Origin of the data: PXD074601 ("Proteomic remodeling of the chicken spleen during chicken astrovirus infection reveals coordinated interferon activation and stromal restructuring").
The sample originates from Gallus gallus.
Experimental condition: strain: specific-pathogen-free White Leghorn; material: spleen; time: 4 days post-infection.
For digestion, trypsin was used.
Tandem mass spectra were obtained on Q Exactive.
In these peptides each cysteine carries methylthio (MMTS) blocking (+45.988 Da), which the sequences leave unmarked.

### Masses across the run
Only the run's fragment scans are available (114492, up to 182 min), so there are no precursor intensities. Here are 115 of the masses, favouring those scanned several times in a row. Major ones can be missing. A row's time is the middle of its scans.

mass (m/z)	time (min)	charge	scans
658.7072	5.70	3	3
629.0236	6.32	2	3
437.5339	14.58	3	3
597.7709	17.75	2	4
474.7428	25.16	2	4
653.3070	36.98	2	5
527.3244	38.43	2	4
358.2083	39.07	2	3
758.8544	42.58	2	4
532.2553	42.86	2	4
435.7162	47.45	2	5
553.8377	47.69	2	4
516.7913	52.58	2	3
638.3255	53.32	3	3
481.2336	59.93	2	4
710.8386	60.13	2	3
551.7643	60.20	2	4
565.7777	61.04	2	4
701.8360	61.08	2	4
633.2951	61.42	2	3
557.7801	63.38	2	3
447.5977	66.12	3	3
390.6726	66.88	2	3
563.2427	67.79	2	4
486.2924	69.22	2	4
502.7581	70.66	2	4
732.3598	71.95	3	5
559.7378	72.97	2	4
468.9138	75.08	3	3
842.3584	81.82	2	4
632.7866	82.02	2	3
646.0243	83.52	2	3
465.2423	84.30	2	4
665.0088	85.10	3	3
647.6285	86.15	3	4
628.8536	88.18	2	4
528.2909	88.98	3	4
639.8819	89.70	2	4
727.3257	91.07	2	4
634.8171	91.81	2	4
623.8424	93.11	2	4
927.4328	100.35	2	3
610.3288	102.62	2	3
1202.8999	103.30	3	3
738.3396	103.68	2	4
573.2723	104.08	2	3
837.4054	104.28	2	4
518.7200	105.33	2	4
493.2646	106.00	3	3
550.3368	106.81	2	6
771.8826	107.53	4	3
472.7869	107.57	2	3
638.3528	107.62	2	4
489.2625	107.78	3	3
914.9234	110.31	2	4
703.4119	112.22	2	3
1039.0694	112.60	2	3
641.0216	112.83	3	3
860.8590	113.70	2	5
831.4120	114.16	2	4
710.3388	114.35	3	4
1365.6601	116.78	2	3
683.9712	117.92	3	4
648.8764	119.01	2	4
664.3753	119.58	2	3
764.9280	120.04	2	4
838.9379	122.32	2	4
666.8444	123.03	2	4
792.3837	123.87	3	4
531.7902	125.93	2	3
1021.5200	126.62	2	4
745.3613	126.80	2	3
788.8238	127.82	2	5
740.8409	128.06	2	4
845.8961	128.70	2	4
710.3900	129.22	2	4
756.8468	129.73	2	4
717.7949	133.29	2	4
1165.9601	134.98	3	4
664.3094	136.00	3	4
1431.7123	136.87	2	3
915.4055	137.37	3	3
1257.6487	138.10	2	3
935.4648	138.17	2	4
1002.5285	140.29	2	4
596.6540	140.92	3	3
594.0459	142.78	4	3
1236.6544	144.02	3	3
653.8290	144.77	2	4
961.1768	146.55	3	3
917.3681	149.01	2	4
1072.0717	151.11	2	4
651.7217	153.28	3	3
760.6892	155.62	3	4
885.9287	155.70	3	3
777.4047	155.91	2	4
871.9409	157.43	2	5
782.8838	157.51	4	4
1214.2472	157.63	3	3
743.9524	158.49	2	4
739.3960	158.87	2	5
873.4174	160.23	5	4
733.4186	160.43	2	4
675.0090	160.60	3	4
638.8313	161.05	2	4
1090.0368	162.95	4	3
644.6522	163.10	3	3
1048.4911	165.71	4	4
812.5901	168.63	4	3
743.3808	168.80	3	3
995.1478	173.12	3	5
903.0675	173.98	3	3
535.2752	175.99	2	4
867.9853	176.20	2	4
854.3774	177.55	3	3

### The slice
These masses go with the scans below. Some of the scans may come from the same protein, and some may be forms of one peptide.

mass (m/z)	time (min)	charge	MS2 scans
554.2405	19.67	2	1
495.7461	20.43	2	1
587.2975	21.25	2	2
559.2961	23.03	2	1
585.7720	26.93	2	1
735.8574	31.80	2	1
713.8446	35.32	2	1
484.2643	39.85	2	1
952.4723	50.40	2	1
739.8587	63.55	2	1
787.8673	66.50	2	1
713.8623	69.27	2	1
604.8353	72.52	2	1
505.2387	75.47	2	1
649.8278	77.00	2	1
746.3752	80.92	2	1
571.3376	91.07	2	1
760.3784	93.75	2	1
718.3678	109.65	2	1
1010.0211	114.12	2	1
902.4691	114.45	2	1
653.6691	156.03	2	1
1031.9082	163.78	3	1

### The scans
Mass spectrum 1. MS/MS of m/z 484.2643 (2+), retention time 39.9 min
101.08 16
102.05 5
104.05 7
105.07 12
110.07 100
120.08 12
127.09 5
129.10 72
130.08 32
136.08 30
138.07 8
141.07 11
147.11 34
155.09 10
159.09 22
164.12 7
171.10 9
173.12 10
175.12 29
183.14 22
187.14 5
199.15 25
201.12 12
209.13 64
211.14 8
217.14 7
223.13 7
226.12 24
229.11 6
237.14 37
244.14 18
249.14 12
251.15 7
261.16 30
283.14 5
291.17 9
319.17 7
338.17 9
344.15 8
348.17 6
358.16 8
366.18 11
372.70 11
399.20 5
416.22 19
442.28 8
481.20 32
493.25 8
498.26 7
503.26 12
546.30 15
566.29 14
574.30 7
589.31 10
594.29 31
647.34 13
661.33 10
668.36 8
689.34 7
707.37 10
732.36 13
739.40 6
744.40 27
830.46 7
Annotation:
110.07	imm H
237.14	b(2)
481.20	b(4)
594.29	b(5)
261.16	y(2)
566.29	a(5)
366.18	b(3)
707.37	b(6)
358.16	int. EDL
830.46	y(7)
348.17	b(3)-H2O
Candidate sequences:
* HVEDLLNK: 0.99

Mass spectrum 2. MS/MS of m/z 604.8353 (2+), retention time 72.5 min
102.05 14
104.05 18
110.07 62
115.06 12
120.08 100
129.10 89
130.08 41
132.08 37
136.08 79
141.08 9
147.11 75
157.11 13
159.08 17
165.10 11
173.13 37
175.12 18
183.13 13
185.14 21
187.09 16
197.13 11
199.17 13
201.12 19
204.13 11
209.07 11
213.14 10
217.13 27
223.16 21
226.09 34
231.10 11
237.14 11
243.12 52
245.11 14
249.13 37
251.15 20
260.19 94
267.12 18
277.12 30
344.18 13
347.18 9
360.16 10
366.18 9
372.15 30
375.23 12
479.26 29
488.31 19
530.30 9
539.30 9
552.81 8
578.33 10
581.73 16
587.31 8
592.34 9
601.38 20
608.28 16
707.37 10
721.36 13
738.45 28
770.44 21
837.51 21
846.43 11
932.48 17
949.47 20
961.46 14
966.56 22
Annotation:
260.19	y(2)
147.11	y(1)
110.07	imm H
372.15	b(3)
479.26	int. EVHI
738.45	y(6)
966.56	y(8)
837.51	y(7)
949.47	b(8)
488.31	y(4)
608.28	b(5)
721.36	b(6)
375.23	y(3)
539.30	y(9)-NH3(2+)
366.18	int. EVH
Candidate sequences:
* NQEVHILDLK: 0.99

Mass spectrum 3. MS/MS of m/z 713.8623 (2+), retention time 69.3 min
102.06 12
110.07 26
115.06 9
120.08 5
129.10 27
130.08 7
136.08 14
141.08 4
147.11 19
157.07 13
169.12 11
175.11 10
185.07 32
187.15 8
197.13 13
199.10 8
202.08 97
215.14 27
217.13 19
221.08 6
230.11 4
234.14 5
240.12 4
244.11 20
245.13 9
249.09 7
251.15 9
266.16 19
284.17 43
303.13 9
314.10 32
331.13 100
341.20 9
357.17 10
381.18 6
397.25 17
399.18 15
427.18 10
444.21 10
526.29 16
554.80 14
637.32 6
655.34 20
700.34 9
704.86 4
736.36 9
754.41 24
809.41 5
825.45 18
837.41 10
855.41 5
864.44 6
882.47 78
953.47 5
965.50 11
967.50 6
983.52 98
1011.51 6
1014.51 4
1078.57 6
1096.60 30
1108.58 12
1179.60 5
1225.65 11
Annotation:
331.13	b(3)
983.52	y(9)
202.08	b(2)
882.47	y(8)
284.17	y(2)
314.10	b(3)-NH3
1096.60	y(10)
215.14	int. LT
110.07	imm H
754.41	y(6)
655.34	y(5)
266.16	y(2)-H2O
825.45	y(7)
526.29	y(4)
102.06	imm E
965.50	y(9)-H2O
1225.65	y(11)
444.21	b(4)
427.18	b(4)-NH3
251.15	int. LH
303.13	a(3)
187.15	int. LT-CO
704.86	precursor-H2O(2+)
Candidate sequences:
* SNELTGAVEELHK: 0.99

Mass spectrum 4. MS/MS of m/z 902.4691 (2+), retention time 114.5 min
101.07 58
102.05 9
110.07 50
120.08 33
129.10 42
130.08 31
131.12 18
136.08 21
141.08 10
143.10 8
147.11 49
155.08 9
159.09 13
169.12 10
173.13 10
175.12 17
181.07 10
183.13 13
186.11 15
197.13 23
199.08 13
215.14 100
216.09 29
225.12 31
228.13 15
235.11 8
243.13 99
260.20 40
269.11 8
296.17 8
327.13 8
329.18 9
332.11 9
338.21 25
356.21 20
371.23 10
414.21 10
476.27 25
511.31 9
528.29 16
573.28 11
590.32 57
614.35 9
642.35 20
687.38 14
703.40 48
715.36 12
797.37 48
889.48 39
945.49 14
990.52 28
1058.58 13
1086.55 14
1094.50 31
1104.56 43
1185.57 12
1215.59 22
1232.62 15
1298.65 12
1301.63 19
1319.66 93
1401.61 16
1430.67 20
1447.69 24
Annotation:
215.14	a(2)
243.13	b(2)
1319.66	y(11)
101.07	imm Q
590.32	y(5)
703.40	y(6)
1104.56	y(9)
260.20	y(2)
889.48	y(7)
225.12	b(2)-H2O
216.09	int. QS
990.52	y(8)
338.21	b(3)-H2O
476.27	y(4)
1447.69	y(12)
1215.59	y(10)-NH3
356.21	b(3)
1430.67	y(12)-NH3
1301.63	y(11)-H2O
1232.62	y(10)
228.13	int. LN
1086.55	y(9)-H2O
159.09	imm W
715.36	y(12)-H2O(2+)
573.28	y(5)-NH3
414.21	int. WLN
371.23	y(3)-H2O
329.18	int. LQS
Candidate sequences:
* ELLQSQNTWLNSELK at M+1: 0.99

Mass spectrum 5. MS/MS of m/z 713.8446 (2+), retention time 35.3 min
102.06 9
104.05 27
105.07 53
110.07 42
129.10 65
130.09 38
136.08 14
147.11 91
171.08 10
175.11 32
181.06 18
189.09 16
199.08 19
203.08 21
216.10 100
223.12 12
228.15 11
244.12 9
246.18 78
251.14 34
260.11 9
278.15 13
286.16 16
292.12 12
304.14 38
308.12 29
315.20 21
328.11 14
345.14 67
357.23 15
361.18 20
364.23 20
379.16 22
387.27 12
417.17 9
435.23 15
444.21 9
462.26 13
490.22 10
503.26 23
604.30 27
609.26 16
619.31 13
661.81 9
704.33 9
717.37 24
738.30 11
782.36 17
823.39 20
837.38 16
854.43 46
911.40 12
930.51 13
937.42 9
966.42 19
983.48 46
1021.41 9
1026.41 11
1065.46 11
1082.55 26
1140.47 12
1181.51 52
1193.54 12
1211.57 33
Annotation:
216.10	b(2)
147.11	y(1)
246.18	y(2)
345.14	b(3)
1181.51	b(10)
854.43	y(7)
983.48	y(8)
110.07	imm H
130.09	y(1)-NH3
604.30	y(5)
1082.55	y(9)
717.37	y(6)
823.39	b(7)
328.11	b(3)-NH3
444.21	b(4)
661.81	y(11)-NH3(2+)
102.06	imm E
Candidate sequences:
* SQEVEHLNEDVK: 0.99

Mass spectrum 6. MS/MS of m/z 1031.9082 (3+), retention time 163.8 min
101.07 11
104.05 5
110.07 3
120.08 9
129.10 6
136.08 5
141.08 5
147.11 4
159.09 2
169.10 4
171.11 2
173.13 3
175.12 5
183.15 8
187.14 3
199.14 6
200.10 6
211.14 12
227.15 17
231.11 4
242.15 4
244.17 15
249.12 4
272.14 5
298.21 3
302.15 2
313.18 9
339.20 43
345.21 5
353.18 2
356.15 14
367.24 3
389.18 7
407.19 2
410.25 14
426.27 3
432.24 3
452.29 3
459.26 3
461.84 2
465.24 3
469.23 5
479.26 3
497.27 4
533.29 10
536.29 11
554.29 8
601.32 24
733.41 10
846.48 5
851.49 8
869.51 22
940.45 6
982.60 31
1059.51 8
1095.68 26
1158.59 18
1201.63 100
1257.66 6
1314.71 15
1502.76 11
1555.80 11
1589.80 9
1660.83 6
Annotation:
1201.63	y(11)
339.20	int. PLQ
982.60	b(10)
1095.68	b(11)
601.32	y(11)(2+)
869.51	b(9)
1314.71	y(12)
244.17	y(2)
211.14	int. IP
101.07	imm Q
1502.76	y(14)
533.29	y(5)
733.41	y(7)
1589.80	y(15)
554.29	int. PLQASG
851.49	b(9)-H2O
183.15	int. IP-CO
200.10	int. AQ
129.10	y(1)-H2O
1660.83	y(16)
846.48	y(8)
469.23	int. LPEE
104.05	imm M
345.21	y(3)
147.11	y(1)
497.27	int. PLQAS
242.15	int. LQ
426.27	int. LLAQ
479.26	y(9)-H2O(2+)
298.21	int. LLA
432.24	y(4)
452.29	int. IPLQ
302.15	int. GML
Candidate sequences:
* ILLAQTTGAIIPLQASGMLPEEISLTSTPK: 0.99

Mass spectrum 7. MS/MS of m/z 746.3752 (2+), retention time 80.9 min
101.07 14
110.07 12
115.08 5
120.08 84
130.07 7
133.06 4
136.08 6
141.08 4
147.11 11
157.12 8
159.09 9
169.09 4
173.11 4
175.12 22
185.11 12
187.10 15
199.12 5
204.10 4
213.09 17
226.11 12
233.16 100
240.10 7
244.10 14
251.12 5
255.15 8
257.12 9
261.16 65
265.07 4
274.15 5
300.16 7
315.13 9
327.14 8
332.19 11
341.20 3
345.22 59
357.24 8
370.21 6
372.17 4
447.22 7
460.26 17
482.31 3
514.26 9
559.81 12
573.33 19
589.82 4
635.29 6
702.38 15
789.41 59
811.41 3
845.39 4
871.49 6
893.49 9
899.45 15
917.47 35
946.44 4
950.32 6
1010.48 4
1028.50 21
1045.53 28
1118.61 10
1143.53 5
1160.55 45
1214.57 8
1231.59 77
Annotation:
233.16	a(2)
120.08	imm F
1231.59	y(11)
261.16	b(2)
345.22	y(3)
789.41	y(7)
1160.55	y(10)
917.47	y(8)
1045.53	y(9)
175.12	y(1)
1028.50	y(9)-NH3
460.26	y(4)
702.38	y(6)
899.45	y(8)-H2O
101.07	imm Q
257.12	int. QQ
514.26	y(9)-H2O(2+)
1214.57	y(11)-NH3
447.22	b(4)
1143.53	y(10)-NH3
Candidate sequences:
* FLADQQSEIDGLR: 0.99

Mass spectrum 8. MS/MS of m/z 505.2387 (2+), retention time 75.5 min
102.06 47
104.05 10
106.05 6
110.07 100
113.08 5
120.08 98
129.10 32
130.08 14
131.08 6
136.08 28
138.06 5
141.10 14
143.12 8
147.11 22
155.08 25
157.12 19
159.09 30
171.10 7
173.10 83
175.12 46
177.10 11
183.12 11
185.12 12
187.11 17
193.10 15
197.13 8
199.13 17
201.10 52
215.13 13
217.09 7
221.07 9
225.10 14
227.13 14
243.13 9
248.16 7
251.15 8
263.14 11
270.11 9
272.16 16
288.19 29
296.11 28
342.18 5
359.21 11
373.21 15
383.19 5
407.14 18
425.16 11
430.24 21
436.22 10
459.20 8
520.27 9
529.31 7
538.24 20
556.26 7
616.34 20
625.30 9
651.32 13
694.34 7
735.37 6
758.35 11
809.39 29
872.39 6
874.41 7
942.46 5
Annotation:
102.06	imm E
809.39	y(7)
296.11	y(2)
147.11	y(1)
538.24	y(4)
407.14	y(3)-H2O
651.32	y(5)
425.16	y(3)
Candidate sequences:
* AESALLECK: 0.90

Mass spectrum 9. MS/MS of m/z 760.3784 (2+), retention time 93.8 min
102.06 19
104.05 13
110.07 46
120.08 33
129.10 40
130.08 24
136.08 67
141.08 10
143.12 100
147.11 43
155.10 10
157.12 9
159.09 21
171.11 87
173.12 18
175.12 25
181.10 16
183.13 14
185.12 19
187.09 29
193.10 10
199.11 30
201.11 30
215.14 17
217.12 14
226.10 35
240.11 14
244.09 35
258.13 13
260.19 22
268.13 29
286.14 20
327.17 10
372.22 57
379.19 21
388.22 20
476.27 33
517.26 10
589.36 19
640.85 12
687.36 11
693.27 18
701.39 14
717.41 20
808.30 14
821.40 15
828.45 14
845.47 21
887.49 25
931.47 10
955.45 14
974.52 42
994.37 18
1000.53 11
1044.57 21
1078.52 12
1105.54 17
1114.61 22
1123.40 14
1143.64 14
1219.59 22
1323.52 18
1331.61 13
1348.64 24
Annotation:
143.12	a(2)
171.11	b(2)
974.52	y(8)
476.27	y(4)
1348.64	y(11)
1219.59	y(10)
260.19	y(2)
845.47	y(7)
717.41	y(6)
102.06	imm E
589.36	y(5)
1105.54	y(9)
828.45	y(7)-NH3
104.05	imm M
1331.61	y(11)-NH3
Candidate sequences:
* AVENMEQQLSELK at M+1: 0.99

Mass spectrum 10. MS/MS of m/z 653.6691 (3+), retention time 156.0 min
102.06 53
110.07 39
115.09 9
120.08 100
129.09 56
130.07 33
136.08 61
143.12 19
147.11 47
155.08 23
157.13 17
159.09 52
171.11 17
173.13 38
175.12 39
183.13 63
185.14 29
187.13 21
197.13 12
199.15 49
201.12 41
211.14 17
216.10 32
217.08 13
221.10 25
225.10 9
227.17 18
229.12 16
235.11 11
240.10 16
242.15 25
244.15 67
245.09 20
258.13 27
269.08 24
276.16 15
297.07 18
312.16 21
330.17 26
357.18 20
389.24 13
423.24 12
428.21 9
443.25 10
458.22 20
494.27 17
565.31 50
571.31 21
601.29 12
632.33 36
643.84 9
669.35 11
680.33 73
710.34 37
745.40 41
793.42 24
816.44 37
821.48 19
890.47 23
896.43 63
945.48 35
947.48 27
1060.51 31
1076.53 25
Annotation:
102.06	imm E
147.11	y(1)
201.12	b(2)
745.40	y(6)
173.13	a(2)
816.44	y(7)
632.33	y(5)
945.48	y(8)
130.07	y(2)-NH3(2+)
1060.51	y(9)
330.17	b(3)
312.16	b(3)-H2O
571.31	b(5)
357.18	int. QLD
458.22	int. SELQ
276.16	y(2)
389.24	y(3)
443.25	b(4)
428.21	int. EALN
Candidate sequences:
* ISELQSQLDEALNELEK: 0.99
Further peaks fit a co-eluting peptide: LISDVWGIEGPIDAAFTR (3+), giving y(1) 175.12, y(3) 423.24, y(4) 494.27, y(5) 565.31, y(6) 680.33, y(7) 793.42, y(8) 890.47

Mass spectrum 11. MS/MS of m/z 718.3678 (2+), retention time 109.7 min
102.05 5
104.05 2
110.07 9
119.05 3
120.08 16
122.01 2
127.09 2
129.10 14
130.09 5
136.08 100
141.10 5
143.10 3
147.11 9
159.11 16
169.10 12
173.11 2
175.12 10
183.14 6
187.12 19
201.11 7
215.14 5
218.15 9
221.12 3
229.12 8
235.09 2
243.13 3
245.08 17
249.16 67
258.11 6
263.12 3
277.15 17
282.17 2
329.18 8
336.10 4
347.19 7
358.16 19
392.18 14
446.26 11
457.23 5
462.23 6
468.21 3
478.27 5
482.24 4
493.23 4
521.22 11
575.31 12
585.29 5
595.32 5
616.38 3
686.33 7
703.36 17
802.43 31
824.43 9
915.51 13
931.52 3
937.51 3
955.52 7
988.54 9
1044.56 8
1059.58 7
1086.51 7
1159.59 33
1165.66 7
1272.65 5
Annotation:
136.08	imm Y
249.16	a(2)
1159.59	y(10)
802.43	y(7)
358.16	int. LDE
703.36	y(6)
277.15	b(2)
392.18	b(3)
915.51	y(8)
575.31	y(5)
147.11	y(1)
218.15	y(2)
329.18	y(3)-H2O
1044.56	y(9)
229.12	int. LD
686.33	y(6)-NH3
347.19	y(3)
215.14	int. EI-CO
130.09	y(1)-NH3
457.23	int. DEIV
243.13	int. EI
Candidate sequences:
* YLDEIVQEVEAK: 0.99

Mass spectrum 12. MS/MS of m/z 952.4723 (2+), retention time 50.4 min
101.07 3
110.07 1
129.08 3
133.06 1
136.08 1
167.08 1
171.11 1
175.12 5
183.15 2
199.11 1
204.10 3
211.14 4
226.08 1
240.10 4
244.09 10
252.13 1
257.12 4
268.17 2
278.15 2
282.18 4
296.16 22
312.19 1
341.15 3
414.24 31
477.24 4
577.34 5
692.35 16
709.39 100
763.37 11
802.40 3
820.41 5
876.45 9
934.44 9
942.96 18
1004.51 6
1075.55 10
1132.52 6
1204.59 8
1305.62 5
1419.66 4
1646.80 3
Annotation:
942.96	precursor-H2O(2+)
763.37	y(7)
1075.55	y(10)
876.45	y(8)
1204.59	y(11)
1004.51	y(9)
1305.62	y(12)
175.12	y(1)
1419.66	y(13)
240.10	b(2)-NH3
257.12	b(2)
477.24	y(4)
1646.80	y(15)
101.07	a(1)
Candidate sequences:
* QQLNNTEAQLASQSSQR at M+1: 0.99

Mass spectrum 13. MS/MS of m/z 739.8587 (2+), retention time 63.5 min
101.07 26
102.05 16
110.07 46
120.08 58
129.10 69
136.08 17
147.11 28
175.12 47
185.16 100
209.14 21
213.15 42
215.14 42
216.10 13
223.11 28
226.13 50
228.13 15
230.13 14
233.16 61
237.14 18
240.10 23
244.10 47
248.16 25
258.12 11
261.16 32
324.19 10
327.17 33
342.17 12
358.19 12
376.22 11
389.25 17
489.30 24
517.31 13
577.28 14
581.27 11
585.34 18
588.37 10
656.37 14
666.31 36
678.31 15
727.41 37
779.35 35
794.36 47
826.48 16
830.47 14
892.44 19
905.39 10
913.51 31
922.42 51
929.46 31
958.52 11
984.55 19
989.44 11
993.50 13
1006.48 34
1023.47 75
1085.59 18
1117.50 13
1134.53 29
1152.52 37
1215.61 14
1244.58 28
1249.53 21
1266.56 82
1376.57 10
Annotation:
1266.56	y(10)
1023.47	y(8)
922.42	y(7)
175.12	y(1)
794.36	y(6)
1152.52	y(9)
666.31	y(5)
101.07	imm Q
1249.53	y(10)-NH3
389.25	y(3)
102.05	imm E
517.31	y(4)
905.39	y(7)-NH3
Candidate sequences:
* LVNETQQCQTLR: 0.99
Further peaks fit a co-eluting peptide: FLEQQNQVLQTK (2+), giving y(2) 248.16, b(2) 261.16, y(3) 376.22, y(4) 489.30, y(5) 588.37, y(7) 830.47, y(8) 958.52

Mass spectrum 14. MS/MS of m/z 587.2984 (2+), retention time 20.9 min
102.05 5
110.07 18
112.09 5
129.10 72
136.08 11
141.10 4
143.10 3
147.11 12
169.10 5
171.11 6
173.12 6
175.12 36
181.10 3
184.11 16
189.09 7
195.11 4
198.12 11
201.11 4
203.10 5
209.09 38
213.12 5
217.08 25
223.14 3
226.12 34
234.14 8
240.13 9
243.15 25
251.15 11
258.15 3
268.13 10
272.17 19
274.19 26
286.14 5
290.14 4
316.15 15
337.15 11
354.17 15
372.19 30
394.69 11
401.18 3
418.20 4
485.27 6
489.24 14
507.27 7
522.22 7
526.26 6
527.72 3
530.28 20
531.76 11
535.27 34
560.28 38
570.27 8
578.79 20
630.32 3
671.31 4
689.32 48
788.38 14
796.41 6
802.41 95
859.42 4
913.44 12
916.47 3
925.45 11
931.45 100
Annotation:
931.45	y(8)
802.41	y(7)
689.32	y(6)
560.28	y(5)
175.12	y(1)
226.12	b(2)-NH3
372.19	b(3)
243.15	b(2)
578.79	precursor-NH3(2+)
530.28	y(9)(2+)
354.17	b(3)-H2O
489.24	y(4)
913.44	y(8)-H2O
485.27	b(4)
112.09	imm R-NH3
418.20	y(3)
671.31	y(6)-H2O
258.15	int. KE
401.18	y(3)-NH3
Candidate sequences:
* NKELEAAQDR: 0.99

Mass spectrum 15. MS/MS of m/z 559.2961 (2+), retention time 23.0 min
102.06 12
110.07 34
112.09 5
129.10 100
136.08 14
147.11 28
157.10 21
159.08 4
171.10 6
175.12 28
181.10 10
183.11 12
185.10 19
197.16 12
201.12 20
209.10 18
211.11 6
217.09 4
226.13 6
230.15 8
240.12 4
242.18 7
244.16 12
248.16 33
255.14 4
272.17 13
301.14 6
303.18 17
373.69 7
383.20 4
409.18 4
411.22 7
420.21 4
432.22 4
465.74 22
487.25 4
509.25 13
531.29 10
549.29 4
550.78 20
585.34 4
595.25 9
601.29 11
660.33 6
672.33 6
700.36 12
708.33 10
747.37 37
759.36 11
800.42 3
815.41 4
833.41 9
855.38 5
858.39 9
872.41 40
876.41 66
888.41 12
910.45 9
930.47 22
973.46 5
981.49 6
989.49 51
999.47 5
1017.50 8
Annotation:
876.41	y(7)
989.49	y(8)
747.37	y(6)
175.12	y(1)
550.78	precursor-NH3(2+)
303.18	y(2)
531.29	y(4)
858.39	y(7)-H2O
660.33	y(5)
432.22	y(3)
815.41	b(7)
Candidate sequences:
* KLESEVEQR: 0.99
Further peaks fit a co-eluting peptide: RISVEDGDTK (2+), giving y(1) 147.11, y(2) 248.16, y(4) 420.21, b(5) 585.34, b(6) 700.36, b(8) 872.41, b(9) 973.46

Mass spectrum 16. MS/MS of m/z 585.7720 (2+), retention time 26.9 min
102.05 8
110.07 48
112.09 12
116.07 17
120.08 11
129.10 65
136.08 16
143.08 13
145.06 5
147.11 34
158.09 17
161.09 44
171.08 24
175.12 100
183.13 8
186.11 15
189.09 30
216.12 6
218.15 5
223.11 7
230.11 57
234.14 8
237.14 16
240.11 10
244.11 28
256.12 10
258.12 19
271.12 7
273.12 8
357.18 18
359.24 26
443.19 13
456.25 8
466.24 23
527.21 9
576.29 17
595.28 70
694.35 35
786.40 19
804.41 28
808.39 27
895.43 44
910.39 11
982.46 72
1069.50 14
Annotation:
175.12	y(1)
982.46	y(8)
595.28	y(4)
161.09	a(2)
895.43	y(7)
694.35	y(5)
189.09	b(2)
808.39	y(6)
171.08	b(2)-H2O
466.24	y(3)
357.18	int. VEQ
158.09	y(1)-NH3
136.08	imm Y
1069.50	y(9)
112.09	imm R-NH3
102.05	imm E
Candidate sequences:
* TSSSNVEQYR: 0.99

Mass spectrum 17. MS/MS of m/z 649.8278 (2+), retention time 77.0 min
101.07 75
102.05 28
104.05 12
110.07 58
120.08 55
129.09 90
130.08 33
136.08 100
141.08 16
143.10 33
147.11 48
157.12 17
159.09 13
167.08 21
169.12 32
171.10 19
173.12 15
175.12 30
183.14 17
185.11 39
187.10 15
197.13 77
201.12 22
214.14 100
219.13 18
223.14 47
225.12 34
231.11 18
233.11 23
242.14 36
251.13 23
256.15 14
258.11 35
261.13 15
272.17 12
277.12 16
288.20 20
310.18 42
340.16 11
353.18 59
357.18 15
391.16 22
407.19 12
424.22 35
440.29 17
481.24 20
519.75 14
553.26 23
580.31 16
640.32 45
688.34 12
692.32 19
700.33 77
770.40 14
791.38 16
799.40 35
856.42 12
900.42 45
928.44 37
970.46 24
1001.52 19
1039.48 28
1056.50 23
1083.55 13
Annotation:
136.08	imm Y
700.33	y(5)
353.18	b(3)-NH3
120.08	imm F
147.11	y(1)
640.32	precursor-H2O(2+)
310.18	y(2)
928.44	y(7)
799.40	y(6)
424.22	y(3)
225.12	b(2)-NH3
102.05	imm E
1039.48	y(8)-NH3
970.46	b(8)-H2O
553.26	y(4)
1056.50	y(8)
391.16	int. FEN
481.24	b(4)-H2O
580.31	b(5)-H2O
357.18	int. QEV
519.75	y(8)-H2O(2+)
407.19	y(3)-NH3
856.42	b(7)-H2O
Candidate sequences:
* QLQEVFENYK at M+1: 0.99

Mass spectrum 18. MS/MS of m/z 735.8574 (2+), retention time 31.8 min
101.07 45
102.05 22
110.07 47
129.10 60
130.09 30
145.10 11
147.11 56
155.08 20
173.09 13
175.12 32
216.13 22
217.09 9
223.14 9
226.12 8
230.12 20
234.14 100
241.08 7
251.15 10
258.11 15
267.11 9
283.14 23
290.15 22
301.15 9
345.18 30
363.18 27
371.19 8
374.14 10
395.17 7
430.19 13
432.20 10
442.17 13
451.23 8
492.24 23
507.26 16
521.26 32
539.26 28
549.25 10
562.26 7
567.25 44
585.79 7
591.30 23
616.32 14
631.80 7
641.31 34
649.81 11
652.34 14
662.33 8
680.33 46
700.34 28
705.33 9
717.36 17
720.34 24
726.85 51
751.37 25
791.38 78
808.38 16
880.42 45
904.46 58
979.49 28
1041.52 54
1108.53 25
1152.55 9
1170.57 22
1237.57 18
Annotation:
234.14	y(2)
791.38	y(7)
904.46	y(8)
147.11	y(1)
1041.52	y(9)
726.85	precursor-H2O(2+)
110.07	imm H
680.33	b(6)
880.42	b(8)
567.25	b(5)
641.31	y(11)-NH3(2+)
521.26	y(9)(2+)
130.09	y(1)-NH3
345.18	y(3)-H2O
539.26	a(5)
700.34	y(12)(2+)
979.49	b(9)
363.18	y(3)
751.37	b(7)
1108.53	b(10)
720.34	y(6)
492.24	y(4)
283.14	b(3)-H2O
591.30	y(5)
216.13	y(2)-H2O
102.05	imm E
1170.57	y(10)
155.08	b(2)-H2O
1237.57	b(11)
258.11	int. QE
652.34	a(6)
173.09	b(2)
430.19	b(4)
145.10	a(2)
649.81	y(11)(2+)
251.15	int. HL
432.20	b(8)-NH3(2+)
267.11	int. EH
301.15	b(3)
1152.55	y(10)-H2O
662.33	b(6)-H2O
451.23	int. EHLA
585.79	y(10)(2+)
395.17	int. QEH
Candidate sequences:
* ATQEHLAEVEESK: 0.99

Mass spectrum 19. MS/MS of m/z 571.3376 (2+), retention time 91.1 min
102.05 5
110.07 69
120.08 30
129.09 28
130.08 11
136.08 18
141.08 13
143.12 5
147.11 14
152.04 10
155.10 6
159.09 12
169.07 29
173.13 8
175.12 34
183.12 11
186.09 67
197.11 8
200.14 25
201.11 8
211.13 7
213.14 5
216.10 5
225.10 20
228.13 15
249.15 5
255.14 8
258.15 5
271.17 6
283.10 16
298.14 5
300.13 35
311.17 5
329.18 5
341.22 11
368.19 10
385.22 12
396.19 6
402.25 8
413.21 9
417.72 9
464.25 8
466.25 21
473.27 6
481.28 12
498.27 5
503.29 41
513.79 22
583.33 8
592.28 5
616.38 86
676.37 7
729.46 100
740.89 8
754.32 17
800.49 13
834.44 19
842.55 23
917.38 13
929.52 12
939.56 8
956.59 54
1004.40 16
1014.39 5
Annotation:
729.46	y(6)
616.38	y(5)
186.09	b(2)
956.59	y(8)
503.29	y(4)
300.13	b(3)
175.12	y(1)
200.14	int. NL-CO
842.55	y(7)
283.10	b(3)-NH3
228.13	int. NL
385.22	y(3)-NH3
341.22	int. NLL
413.21	b(4)
939.56	y(8)-NH3
402.25	y(3)
271.17	y(2)-NH3
396.19	b(4)-NH3
216.10	int. TN
329.18	int. LTN
311.17	int. LTN-H2O
Candidate sequences:
* GQNLLLTNLR: 0.99

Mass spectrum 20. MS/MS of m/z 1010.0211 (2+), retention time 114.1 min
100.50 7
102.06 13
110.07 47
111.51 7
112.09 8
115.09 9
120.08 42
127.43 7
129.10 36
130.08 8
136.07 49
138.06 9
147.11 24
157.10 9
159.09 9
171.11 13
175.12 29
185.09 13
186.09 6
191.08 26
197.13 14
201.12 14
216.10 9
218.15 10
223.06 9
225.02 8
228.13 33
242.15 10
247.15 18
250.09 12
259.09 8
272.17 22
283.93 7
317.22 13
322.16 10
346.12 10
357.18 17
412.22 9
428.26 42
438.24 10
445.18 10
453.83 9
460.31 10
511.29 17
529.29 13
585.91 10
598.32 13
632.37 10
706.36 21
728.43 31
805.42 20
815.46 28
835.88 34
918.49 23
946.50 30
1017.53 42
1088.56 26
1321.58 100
Annotation:
1017.53	y(11)
129.10	y(1)-H2O
228.13	b(3)
728.43	y(8)
946.50	y(10)
815.46	y(9)
1088.56	y(12)
147.11	y(1)
511.29	int. PTAAAV
201.12	y(2)-NH3
102.06	imm E
317.22	y(3)
346.12	int. SEE
218.15	y(2)
242.15	int. AAV
Candidate sequences:
* GAVLSEEELAAMSPTAAAVAK at M+3: 0.99

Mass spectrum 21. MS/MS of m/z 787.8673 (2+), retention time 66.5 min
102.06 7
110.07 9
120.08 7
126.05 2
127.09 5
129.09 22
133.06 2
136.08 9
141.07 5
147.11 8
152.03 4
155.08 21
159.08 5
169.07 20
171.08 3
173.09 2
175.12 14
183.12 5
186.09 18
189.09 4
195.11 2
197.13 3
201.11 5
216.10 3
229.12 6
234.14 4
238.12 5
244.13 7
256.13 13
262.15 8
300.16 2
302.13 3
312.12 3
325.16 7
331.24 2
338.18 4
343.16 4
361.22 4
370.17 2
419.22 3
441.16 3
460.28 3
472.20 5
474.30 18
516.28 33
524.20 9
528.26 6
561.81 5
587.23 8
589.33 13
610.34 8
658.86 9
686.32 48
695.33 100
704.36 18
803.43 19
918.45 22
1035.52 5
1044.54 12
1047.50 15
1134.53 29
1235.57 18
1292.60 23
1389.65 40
Annotation:
695.33	y(13)(2+)
686.32	y(13)-H2O(2+)
1389.65	y(13)
1134.53	y(10)
1292.60	y(12)
918.45	y(8)
155.08	int. PG
803.43	y(7)
704.36	y(6)
186.09	b(2)
474.30	y(4)
1235.57	y(11)
1047.50	y(9)
175.12	y(1)
589.33	y(5)
256.13	int. PGT
262.15	y(2)
587.23	int. PGTSED
102.06	imm E
229.12	int. DL
238.12	int. PGT-H2O
127.09	int. PG-CO
361.22	y(3)
343.16	int. PGTS
189.09	int. TS
171.08	int. TS-H2O
Candidate sequences:
* GQPGTSEDVDDLVSR: 0.99

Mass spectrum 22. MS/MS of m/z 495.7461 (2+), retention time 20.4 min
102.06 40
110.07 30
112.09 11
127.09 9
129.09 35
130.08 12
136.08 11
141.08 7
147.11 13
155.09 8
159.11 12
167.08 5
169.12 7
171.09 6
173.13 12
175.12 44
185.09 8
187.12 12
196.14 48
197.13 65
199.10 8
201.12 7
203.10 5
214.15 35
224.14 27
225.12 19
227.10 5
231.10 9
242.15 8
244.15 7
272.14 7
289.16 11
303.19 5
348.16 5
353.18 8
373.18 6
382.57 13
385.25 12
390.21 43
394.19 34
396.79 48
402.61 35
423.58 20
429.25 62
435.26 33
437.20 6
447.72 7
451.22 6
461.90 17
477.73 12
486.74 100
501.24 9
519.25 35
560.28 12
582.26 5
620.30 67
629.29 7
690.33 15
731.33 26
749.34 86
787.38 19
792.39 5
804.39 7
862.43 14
Annotation:
486.74	precursor-H2O(2+)
749.34	y(6)
620.30	y(5)
175.12	y(1)
390.21	y(3)
102.06	imm E
214.15	a(2)
519.25	y(4)
224.14	b(2)-H2O
731.33	y(6)-H2O
225.12	b(2)-NH3
862.43	y(7)
289.16	y(2)
112.09	imm R-NH3
231.10	int. ET
501.24	y(4)-H2O
353.18	b(3)-H2O
242.15	b(2)
373.18	y(3)-NH3
203.10	int. ET-CO
Candidate sequences:
* QLETETNR: 0.99

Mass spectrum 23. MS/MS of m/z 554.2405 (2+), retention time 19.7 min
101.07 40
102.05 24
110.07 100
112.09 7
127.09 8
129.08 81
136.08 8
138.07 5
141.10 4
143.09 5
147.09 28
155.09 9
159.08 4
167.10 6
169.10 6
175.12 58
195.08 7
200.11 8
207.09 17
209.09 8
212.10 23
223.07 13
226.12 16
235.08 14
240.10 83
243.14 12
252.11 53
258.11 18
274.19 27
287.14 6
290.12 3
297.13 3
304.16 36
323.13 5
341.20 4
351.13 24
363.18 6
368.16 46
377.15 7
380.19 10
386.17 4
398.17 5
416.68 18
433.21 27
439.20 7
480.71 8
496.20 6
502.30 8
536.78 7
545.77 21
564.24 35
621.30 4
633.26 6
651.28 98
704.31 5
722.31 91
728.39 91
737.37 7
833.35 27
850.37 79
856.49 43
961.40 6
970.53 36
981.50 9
Annotation:
651.28	y(5)
722.31	y(6)
240.10	b(2)-H2O
850.37	y(7)
175.12	y(1)
368.16	b(3)-H2O
101.07	imm Q
304.16	y(2)
564.24	y(4)
433.21	y(3)
833.35	y(7)-NH3
102.05	a(1)
258.11	b(2)
416.68	y(7)-H2O(2+)
480.71	y(8)-H2O(2+)
112.09	imm R-NH3
439.20	b(4)-H2O
287.14	y(2)-NH3
633.26	y(5)-H2O
961.40	y(8)-NH3
704.31	y(6)-H2O
386.17	b(3)
Candidate sequences:
* EQQASMEER: 0.99

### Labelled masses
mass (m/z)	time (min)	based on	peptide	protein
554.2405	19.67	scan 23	EQQASMEER	TPR
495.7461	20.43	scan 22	QLETETNR	TPR
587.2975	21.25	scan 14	NKELEAAQDR	TPR
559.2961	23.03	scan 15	KLESEVEQR	TPR
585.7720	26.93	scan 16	TSSSNVEQYR	TPR
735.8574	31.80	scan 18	ATQEHLAEVEESK	TPR
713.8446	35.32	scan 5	SQEVEHLNEDVK	TPR
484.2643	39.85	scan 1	HVEDLLNK	TPR
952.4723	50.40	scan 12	QQLNNTEAQLASQSSQR at M+1	TPR
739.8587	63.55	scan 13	LVNETQQCQTLR	TPR
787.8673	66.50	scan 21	GQPGTSEDVDDLVSR	TPR
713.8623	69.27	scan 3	SNELTGAVEELHK	TPR
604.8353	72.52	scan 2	NQEVHILDLK	TPR
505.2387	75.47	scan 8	AESALLECK	TPR
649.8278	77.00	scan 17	QLQEVFENYK at M+1	TPR
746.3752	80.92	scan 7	FLADQQSEIDGLR	TPR
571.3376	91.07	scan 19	GQNLLLTNLR	TPR
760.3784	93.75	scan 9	AVENMEQQLSELK at M+1	TPR
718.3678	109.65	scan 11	YLDEIVQEVEAK	TPR
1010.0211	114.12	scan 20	GAVLSEEELAAMSPTAAAVAK at M+3	TPR
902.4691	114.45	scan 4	ELLQSQNTWLNSELK at M+1	TPR
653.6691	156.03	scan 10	ISELQSQLDEALNELEK	TPR
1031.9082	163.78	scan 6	ILLAQTTGAIIPLQASGMLPEEISLTSTPK	TPR

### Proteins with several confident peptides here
- Scans 1, 2, 3, 4, 5, 6, 7, 8, 9, 10, 11, 12, 13, 14, 15, 16, 17, 18, 19, 20, 21, 22 and 23: 23 peptides of Nucleoprotein TPR (TPR, A0A8V0ZIK0). These scans cover residues 114-126, 154-165, 182-191, 221-232, 274-288, 339-346, 352-360, 386-398, 409-421, 453-473, 508-519, 662-678, 702-731, 762-771, 899-908, 942-950, 956-965, 967-974, 994-1010, 1015-1029, 1046-1055, 1114-1126 and 1209-1217 of its 2454 residues.